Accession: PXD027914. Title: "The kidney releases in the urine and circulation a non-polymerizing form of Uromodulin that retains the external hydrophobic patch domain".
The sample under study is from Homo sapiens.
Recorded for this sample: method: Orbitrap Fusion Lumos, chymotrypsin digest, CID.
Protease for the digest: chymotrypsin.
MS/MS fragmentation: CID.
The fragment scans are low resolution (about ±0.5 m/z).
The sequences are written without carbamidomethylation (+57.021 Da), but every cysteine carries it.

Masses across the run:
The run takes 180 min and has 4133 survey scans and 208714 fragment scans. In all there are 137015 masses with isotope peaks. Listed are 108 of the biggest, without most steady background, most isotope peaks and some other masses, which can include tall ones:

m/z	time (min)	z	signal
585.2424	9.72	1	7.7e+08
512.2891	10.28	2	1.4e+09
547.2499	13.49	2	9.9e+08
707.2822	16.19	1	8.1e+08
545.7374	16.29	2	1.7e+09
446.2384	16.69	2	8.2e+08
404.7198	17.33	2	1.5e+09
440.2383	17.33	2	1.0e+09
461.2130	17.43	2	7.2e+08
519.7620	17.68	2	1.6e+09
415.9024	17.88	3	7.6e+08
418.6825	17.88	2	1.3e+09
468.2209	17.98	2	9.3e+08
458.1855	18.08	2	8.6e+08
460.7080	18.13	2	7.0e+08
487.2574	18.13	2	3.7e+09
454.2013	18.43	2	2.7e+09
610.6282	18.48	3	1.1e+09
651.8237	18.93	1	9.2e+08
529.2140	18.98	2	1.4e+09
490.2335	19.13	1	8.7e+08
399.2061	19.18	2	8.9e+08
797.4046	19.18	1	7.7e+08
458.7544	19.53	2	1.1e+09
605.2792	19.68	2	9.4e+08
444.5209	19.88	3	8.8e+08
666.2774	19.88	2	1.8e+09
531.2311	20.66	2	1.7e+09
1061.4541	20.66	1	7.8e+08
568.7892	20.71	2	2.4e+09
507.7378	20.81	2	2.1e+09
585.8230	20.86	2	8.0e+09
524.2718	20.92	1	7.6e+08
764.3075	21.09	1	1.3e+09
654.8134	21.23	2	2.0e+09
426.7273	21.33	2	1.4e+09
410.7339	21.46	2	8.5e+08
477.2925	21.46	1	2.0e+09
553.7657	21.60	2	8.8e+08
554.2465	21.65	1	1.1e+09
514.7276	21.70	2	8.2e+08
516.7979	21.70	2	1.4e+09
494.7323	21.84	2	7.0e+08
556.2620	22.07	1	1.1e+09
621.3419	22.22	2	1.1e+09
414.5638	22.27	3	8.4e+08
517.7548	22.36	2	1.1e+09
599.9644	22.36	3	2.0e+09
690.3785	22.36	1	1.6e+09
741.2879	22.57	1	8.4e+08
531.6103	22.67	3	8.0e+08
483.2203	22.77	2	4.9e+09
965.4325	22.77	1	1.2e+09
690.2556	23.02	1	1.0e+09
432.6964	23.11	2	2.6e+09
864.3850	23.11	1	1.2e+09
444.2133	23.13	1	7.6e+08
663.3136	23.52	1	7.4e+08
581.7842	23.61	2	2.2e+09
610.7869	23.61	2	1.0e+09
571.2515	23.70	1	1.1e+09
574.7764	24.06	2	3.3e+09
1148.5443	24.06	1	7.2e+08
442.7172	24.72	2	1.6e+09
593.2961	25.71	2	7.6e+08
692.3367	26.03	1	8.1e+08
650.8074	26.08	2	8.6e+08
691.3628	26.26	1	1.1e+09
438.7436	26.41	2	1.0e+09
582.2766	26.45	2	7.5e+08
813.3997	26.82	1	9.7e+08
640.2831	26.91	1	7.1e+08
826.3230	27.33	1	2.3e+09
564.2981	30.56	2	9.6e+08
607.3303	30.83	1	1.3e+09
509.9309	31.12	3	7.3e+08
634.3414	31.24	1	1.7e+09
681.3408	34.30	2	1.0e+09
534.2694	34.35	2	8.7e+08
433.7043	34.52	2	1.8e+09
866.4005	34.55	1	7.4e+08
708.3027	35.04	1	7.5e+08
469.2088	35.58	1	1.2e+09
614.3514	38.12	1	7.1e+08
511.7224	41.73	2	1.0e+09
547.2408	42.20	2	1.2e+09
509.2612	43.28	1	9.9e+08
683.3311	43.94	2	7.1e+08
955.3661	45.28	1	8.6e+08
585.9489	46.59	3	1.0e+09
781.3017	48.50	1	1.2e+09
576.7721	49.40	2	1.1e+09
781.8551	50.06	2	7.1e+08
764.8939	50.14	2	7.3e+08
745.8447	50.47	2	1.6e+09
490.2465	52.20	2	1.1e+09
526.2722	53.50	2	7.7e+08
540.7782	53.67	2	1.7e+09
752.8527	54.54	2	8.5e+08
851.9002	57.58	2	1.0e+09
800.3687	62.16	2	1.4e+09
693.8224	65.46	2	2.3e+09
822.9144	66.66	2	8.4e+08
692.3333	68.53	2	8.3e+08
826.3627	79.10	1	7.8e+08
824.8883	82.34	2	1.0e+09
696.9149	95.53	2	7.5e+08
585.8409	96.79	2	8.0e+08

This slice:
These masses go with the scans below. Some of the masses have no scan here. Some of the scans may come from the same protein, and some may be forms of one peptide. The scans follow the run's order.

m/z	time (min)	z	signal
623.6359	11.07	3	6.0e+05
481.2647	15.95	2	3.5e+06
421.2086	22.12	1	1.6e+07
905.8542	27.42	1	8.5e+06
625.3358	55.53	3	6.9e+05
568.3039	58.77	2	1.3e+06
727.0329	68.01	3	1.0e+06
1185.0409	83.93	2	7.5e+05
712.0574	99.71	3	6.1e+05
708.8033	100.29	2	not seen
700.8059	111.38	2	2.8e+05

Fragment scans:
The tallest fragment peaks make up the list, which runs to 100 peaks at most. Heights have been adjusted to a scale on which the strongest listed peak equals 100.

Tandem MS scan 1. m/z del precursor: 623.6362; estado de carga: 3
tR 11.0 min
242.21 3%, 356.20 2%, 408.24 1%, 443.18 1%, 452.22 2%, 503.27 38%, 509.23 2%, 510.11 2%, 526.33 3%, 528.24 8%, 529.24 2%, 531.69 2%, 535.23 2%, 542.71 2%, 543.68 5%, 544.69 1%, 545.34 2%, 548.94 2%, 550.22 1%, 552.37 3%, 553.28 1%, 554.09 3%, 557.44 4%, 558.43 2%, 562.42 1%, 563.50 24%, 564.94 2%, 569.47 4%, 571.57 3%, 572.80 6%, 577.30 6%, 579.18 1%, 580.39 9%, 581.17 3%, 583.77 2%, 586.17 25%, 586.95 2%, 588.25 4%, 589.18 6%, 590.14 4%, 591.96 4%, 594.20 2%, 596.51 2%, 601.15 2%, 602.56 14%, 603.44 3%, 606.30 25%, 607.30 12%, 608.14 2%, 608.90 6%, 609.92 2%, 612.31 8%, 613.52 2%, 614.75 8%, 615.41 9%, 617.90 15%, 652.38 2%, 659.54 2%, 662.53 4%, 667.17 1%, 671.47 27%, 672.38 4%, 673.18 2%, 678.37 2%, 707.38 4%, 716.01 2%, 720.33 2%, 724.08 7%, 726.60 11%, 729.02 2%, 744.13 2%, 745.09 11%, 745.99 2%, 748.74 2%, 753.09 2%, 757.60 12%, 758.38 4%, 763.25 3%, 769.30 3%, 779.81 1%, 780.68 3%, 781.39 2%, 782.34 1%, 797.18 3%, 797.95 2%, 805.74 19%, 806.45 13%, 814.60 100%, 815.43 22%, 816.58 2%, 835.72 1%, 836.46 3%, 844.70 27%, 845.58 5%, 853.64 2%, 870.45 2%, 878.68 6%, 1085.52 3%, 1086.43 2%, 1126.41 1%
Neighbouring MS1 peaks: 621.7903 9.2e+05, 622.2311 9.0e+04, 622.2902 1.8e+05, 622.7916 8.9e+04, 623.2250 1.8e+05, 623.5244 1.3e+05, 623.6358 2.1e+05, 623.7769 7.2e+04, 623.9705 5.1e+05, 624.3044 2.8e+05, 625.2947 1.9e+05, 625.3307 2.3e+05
Best match: IKNGDKKGSCERDAQY
Reliability: high
Source protein: Complement factor B (CFB, P00751)
Peaks accounted for: 1085.52 y9, 671.47 y11^2, 729.02 y12^2, 757.60 y13^2, 814.60 y14^2, 586.17 y15^3, 242.21 b2, 356.20 b3, 528.24 b5, 745.09 b13^2, 844.70 b15^2, 563.50 b15^3, 617.90 parent-H2O^3, 529.24 b5+i, 1086.43 y9+i

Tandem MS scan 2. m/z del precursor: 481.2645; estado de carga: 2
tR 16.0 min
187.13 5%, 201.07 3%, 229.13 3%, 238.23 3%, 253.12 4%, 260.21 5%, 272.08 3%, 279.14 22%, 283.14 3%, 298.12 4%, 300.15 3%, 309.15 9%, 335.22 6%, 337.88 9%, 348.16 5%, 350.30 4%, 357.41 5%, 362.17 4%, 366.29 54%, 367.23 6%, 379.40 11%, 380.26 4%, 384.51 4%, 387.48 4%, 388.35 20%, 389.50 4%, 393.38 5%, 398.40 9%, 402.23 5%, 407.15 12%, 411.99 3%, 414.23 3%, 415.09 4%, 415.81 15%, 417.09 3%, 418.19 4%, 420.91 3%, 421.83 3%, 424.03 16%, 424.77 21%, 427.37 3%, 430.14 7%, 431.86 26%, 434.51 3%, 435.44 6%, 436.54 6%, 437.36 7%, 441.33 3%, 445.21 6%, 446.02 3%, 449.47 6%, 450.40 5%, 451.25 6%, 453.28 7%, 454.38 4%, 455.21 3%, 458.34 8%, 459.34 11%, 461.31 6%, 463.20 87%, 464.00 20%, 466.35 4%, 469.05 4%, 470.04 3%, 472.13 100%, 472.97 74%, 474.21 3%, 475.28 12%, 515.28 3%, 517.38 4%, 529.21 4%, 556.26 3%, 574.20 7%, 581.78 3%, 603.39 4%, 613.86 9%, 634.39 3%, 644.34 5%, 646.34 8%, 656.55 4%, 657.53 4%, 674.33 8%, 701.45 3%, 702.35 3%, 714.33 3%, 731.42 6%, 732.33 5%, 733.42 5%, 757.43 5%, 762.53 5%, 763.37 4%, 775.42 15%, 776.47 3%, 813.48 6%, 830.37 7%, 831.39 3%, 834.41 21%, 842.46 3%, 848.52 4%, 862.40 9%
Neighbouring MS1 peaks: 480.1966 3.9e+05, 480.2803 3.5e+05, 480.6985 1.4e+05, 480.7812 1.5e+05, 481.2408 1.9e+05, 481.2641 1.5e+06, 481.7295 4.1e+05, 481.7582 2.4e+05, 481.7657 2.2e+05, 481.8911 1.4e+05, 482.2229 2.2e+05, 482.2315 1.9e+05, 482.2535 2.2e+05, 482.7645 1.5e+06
Best match: VSEEEKKL
Reliability: high
Source protein: Complement factor B (CFB, P00751)
Peaks accounted for: 260.21 y2, 388.35 y3, 517.38 y4, 646.34 y5, 775.42 y6, 862.40 y7, 431.86 y7^2, 187.13 b2, 445.21 b4, 574.20 b5, 702.35 b6, 830.37 b7, 415.81 b7^2, 757.43 y6-H2O, 379.40 y6-H2O^2, 298.12 b3-H2O, 556.26 b5-H2O, 472.13 parent-H2O^2, 389.50 y3+i, 776.47 y6+i, 831.39 b7+i

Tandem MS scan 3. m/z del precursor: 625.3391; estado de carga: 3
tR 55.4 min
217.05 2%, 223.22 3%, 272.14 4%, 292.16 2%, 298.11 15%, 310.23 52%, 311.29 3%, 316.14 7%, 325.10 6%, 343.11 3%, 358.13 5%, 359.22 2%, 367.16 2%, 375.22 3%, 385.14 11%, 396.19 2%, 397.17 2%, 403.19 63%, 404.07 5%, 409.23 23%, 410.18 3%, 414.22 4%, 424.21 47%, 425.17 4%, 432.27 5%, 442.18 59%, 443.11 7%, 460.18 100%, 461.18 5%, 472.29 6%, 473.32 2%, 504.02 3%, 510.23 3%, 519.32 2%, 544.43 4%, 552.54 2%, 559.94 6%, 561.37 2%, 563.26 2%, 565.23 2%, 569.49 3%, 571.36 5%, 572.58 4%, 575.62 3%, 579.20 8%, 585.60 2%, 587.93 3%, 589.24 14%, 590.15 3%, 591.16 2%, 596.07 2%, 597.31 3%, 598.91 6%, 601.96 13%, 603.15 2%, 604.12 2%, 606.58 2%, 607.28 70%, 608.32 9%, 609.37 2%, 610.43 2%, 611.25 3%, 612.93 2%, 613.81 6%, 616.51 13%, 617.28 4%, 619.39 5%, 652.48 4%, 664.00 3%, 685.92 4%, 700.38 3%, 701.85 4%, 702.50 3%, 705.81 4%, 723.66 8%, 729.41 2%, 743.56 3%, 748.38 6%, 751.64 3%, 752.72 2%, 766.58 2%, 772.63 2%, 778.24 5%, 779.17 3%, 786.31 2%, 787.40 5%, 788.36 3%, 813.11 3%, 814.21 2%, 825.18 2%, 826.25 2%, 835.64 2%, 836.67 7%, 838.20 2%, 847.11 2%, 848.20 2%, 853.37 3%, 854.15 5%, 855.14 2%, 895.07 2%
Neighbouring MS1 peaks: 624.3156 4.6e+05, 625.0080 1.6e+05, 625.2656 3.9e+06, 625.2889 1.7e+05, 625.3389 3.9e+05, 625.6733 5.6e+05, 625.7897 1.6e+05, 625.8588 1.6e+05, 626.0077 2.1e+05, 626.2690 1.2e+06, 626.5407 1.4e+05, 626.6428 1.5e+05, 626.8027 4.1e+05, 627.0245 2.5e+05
Best match: APGYDKVKDISEVVTPR
Reliability: high
Source protein: Complement factor B (CFB, P00751)
Peaks accounted for: 272.14 y2, 472.29 y4, 571.36 y5, 700.38 y6, 787.40 y7, 601.96 y16^3, 409.23 y11-H2O^3 or y11-NH3^3, 579.20 b11-H2O^2 or b11-NH3^2, 473.32 y4+i, 788.36 y7+i

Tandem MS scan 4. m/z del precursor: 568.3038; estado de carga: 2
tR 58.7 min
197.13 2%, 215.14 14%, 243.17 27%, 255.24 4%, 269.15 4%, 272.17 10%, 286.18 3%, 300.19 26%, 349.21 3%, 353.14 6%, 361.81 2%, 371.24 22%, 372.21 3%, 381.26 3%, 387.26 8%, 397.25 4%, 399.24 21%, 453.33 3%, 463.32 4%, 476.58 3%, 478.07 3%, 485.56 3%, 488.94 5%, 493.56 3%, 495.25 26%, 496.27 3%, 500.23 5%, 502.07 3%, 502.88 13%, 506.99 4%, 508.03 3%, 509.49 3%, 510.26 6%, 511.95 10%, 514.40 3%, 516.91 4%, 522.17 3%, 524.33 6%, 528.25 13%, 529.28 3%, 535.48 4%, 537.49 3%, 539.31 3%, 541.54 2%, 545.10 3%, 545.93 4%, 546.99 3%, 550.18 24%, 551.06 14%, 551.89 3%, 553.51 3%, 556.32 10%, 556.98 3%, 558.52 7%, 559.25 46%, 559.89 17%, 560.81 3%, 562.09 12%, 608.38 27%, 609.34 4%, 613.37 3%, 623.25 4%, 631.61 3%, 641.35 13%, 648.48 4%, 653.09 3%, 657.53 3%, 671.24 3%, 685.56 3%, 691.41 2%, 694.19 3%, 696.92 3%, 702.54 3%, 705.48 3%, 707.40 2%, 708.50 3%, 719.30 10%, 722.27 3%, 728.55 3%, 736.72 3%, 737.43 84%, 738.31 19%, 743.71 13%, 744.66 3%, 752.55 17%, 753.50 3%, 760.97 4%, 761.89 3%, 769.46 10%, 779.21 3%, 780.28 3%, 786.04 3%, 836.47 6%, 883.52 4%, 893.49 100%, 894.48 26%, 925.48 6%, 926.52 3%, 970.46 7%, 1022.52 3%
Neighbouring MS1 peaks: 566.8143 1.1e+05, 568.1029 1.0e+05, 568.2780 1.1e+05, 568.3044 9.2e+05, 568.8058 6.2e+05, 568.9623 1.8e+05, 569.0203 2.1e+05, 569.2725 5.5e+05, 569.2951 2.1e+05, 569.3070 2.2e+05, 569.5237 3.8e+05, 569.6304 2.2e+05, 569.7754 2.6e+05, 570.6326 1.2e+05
Best match: LEGVEIKGGSF
Reliability: high
Source protein: Complement factor B (CFB, P00751)
Peaks accounted for: 495.25 y5, 608.38 y6, 737.43 y7, 836.47 y8, 893.49 y9, 1022.52 y10, 511.95 y10^2, 243.17 b2, 300.19 b3, 399.24 b4, 528.25 b5, 641.35 b6, 769.46 b7, 883.52 b9, 970.46 b10, 349.21 y4-H2O, 719.30 y7-H2O, 502.88 y10-H2O^2, 381.26 b4-H2O, 510.26 b5-H2O, 215.14 a2, 272.17 a3, 371.24 a4, 559.25 parent-H2O^2, 496.27 y5+i, 529.28 b5+i, 609.34 y6+i, 738.31 y7+i, 894.48 y9+i

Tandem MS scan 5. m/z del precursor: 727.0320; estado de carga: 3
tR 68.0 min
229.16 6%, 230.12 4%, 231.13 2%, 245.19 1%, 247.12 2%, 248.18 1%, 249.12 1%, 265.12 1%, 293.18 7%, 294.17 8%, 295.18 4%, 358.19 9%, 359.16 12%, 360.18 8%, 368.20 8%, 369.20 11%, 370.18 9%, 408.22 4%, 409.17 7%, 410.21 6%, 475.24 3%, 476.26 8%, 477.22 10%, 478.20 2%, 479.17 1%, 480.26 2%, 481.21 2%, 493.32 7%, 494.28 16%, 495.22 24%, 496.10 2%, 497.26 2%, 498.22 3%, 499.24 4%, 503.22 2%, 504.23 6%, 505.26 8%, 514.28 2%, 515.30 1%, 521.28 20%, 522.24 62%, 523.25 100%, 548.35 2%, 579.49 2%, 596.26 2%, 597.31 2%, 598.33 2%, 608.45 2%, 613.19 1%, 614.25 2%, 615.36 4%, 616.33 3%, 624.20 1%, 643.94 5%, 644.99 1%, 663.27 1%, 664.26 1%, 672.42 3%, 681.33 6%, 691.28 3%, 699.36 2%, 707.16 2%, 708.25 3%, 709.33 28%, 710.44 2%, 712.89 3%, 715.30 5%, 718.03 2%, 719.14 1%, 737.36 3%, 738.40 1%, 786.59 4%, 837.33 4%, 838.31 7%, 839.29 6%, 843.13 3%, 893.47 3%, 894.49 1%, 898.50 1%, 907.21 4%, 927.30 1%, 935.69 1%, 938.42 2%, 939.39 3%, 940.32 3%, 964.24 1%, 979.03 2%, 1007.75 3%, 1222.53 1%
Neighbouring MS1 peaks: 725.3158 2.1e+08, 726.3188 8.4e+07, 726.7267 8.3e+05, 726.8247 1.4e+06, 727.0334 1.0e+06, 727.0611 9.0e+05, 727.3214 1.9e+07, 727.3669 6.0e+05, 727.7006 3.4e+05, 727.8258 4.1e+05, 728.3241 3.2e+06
Compared with scan 4, this peptide measures about 1043.48 Da heavier. Recurring here: scan 4's y5, y6, y7 and y9.
Best match: SLARPQGSCSLEGVEIKGGSF
Reliability: high
Source protein: Complement factor B (CFB, P00751)
Peaks accounted for: 495.22 y5, 608.45 y6, 737.36 y7, 369.20 y7^2, 893.47 y9, 523.25 b10^2, 643.94 b12^2, 786.59 b15^2, 843.13 b16^2, 907.21 b17^2, 1007.75 b20^2, 477.22 y5-H2O, 939.39 b9-H2O, 496.10 y5+i, 738.40 y7+i, 894.49 y9+i

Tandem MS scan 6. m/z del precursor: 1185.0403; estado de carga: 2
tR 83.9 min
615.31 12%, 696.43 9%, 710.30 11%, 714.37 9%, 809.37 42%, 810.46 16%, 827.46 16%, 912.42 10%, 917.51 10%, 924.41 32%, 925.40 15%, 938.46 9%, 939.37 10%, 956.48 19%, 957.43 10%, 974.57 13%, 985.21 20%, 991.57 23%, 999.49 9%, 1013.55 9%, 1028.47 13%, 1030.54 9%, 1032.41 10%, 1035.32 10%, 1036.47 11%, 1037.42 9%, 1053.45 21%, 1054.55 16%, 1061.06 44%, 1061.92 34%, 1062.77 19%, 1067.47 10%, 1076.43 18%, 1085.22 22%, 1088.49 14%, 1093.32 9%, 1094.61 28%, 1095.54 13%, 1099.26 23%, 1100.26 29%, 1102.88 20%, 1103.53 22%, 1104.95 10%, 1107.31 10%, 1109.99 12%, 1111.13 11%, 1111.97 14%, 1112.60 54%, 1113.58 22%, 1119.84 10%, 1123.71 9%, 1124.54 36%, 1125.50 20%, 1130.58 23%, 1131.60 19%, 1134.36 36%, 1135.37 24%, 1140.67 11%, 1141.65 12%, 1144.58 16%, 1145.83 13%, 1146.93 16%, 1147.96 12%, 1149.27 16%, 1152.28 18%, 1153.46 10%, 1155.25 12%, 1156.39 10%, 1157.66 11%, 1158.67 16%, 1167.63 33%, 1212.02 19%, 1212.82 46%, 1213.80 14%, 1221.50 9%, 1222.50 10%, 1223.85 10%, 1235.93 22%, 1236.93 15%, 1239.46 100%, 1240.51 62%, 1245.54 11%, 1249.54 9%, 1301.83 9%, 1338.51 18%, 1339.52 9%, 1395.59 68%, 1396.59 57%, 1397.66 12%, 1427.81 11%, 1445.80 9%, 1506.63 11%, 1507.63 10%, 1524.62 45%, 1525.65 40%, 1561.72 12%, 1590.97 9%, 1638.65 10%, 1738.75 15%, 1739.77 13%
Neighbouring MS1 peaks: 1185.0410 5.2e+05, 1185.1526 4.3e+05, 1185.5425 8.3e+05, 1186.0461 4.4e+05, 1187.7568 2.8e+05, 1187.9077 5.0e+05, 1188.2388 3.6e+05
Best match: LSSLTETIEGVDAEDGHGPGEQQ
Reliability: high
Source protein: Complement factor B (CFB, P00751)
Peaks accounted for: 615.31 y6, 809.37 y8, 924.41 y9, 1053.45 y10, 1124.54 y11, 1239.46 y12, 1338.51 y13, 1395.59 y14, 1524.62 y15, 1738.75 y17, 1085.22 y21^2, 974.57 b9, 1130.58 b11, 1245.54 b12, 1445.80 b14, 1221.50 y12-H2O, 1222.50 y12-NH3, 1506.63 y15-H2O, 714.37 b7-H2O, 827.46 b8-H2O, 956.48 b9-H2O, 1013.55 b10-H2O, 1112.60 b11-H2O, 810.46 y8+i, 925.40 y9+i, 957.43 b9-H2O+i, 1054.55 y10+i, 1113.58 b11-H2O+i, 1125.50 y11+i, 1131.60 b11+i, 1240.51 y12+i, 1339.52 y13+i, 1396.59 y14+i, 1525.65 y15+i, 1739.77 y17+i

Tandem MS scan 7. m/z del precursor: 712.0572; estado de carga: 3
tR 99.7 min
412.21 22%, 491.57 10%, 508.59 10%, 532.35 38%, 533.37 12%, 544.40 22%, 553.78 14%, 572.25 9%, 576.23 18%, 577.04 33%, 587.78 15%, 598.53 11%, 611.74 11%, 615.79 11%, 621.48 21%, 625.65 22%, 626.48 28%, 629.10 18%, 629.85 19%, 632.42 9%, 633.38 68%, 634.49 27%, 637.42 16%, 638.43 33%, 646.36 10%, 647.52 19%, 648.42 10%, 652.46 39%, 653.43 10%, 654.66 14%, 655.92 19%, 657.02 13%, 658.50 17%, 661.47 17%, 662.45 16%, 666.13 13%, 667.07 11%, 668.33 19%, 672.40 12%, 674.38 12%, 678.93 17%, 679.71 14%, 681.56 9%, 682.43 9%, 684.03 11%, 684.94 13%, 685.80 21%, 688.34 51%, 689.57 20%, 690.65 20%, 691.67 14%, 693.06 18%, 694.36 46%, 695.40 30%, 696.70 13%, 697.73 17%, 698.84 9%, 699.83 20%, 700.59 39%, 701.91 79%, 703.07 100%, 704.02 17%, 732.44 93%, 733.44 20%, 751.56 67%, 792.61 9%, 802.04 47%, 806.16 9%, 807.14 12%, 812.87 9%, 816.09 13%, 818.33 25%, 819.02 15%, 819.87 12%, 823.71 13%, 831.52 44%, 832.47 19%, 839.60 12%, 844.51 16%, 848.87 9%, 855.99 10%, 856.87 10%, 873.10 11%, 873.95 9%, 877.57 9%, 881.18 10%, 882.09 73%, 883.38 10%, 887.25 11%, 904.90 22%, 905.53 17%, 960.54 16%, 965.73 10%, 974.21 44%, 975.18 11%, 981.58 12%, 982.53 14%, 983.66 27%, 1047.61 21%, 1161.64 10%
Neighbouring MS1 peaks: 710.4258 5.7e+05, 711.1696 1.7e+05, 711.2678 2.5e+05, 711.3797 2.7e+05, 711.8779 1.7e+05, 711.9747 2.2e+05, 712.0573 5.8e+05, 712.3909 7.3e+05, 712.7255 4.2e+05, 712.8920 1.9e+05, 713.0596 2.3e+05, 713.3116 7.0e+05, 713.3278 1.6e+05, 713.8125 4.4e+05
Compared with scan 3, the neutral mass is about 260.15 Da heavier. Moved by the same mass: scan 3's y2 to 532.35 (y4 here), y4 to 732.44 (y6 here), y5 to 831.52 (y7 here), y6 to 960.54 (y8 here), y7 to 1047.61 (y9 here).
Best match: APGYDKVKDISEVVTPRFL
Reliability: high
Source protein: Complement factor B (CFB, P00751)
Peaks accounted for: 532.35 y4, 633.38 y5, 732.44 y6, 831.52 y7, 960.54 y8, 1047.61 y9, 638.43 y11^2, 816.09 y14^2, 983.66 y17^2, 688.34 y18^3, 587.78 b11^2, 652.46 b12^2, 701.91 b13^2, 751.56 b14^2, 802.04 b15^2, 544.40 b10^2 or y14^3, 533.37 y4+i, 634.49 y5+i, 733.44 y6+i, 832.47 y7+i

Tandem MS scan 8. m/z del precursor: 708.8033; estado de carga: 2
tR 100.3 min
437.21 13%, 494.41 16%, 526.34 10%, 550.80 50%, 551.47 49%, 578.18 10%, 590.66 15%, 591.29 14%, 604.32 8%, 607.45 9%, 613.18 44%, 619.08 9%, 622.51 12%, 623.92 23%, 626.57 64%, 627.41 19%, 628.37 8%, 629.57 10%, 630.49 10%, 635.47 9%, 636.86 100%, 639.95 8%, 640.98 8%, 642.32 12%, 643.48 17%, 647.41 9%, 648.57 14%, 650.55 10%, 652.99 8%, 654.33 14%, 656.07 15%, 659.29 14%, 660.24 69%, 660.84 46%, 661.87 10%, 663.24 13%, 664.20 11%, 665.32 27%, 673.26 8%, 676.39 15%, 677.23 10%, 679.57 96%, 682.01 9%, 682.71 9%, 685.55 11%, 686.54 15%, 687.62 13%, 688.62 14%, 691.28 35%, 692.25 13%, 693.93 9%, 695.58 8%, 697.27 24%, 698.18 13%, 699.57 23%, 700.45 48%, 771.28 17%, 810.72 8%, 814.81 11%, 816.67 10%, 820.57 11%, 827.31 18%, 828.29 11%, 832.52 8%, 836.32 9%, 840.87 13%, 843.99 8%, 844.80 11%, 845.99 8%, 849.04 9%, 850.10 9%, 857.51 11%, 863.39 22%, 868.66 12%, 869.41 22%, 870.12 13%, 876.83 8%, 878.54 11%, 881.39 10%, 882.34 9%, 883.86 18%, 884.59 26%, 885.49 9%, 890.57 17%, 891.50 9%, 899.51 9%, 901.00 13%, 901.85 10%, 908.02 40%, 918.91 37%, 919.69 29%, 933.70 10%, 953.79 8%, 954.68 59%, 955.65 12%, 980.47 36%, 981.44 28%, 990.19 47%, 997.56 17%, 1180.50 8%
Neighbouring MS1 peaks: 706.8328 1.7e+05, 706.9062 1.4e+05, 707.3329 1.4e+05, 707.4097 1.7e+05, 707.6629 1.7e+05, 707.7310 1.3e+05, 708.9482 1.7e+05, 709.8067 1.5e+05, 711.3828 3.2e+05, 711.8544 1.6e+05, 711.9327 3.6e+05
Best match: M[Oxidation]YDTPQEVAEAF
Reliability: fairly high
Source protein: Complement factor B (CFB, P00751)
Peaks accounted for: 437.21 y4, 665.32 y6, 890.57 y8, 881.39 b7, 980.47 b8, 1180.50 b10, 891.50 y8+i, 981.44 b8+i

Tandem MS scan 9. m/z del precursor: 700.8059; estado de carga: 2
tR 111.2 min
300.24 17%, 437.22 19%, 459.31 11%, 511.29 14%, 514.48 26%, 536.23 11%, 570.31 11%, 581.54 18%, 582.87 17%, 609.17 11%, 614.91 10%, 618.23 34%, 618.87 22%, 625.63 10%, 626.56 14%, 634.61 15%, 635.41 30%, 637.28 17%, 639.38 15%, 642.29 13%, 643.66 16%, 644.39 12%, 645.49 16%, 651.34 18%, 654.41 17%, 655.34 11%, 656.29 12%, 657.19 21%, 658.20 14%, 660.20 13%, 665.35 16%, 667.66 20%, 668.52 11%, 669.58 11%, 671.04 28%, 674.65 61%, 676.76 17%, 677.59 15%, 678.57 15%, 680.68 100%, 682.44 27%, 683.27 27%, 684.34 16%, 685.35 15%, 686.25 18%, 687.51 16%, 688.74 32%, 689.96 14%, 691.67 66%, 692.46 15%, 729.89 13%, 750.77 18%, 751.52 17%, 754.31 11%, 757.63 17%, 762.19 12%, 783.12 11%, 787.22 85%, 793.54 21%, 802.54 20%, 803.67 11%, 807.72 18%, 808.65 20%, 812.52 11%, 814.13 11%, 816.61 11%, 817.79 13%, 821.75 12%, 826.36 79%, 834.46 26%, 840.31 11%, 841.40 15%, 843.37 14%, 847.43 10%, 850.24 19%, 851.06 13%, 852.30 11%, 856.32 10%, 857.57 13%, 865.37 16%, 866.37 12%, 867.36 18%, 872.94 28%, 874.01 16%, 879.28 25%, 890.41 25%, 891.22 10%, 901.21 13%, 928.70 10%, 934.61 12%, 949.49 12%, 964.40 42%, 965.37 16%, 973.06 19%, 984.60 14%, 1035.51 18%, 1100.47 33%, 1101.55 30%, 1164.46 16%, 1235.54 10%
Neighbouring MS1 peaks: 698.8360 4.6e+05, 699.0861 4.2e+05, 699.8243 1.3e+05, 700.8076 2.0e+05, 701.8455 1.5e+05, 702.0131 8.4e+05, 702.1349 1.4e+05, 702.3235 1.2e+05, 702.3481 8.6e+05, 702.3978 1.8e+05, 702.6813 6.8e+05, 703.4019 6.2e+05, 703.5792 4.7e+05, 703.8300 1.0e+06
Compared with scan 8, the neutral mass is about 15.99 Da lighter. Recurring here: scan 8's y4, y6 and y8. Moved by the same mass: that scan's b7 to 865.37, b8 to 964.40, b10 to 1164.46.
Best match: MYDTPQEVAEAF
Reliability: fairly high
Source protein: Complement factor B (CFB, P00751)
Peaks accounted for: 437.22 y4, 536.23 y5, 665.35 y6, 793.54 y7, 890.41 y8, 511.29 b4, 865.37 b7, 964.40 b8, 1035.51 b9, 1164.46 b10, 1235.54 b11, 691.67 parent-H2O^2, 891.22 y8+i, 965.37 b8+i

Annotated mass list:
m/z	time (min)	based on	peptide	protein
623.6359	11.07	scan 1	IKNGDKKGSCERDAQY	CFB
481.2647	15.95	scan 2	VSEEEKKL	CFB
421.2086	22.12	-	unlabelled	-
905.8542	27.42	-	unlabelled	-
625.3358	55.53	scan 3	APGYDKVKDISEVVTPR	CFB
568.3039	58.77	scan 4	LEGVEIKGGSF	CFB
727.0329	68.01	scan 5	SLARPQGSCSLEGVEIKGGSF	CFB
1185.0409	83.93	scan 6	LSSLTETIEGVDAEDGHGPGEQQ	CFB
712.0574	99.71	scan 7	APGYDKVKDISEVVTPRFL	CFB
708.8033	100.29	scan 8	M[Oxidation]YDTPQEVAEAF	CFB
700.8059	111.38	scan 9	MYDTPQEVAEAF	CFB

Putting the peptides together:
- Scans 1, 2, 3, 4, 5, 6, 7, 8 and 9: 8 peptides of Complement factor B (CFB, P00751). These scans cover residues 29-49, 223-257, 633-640 and 647-681 of its 764 residues.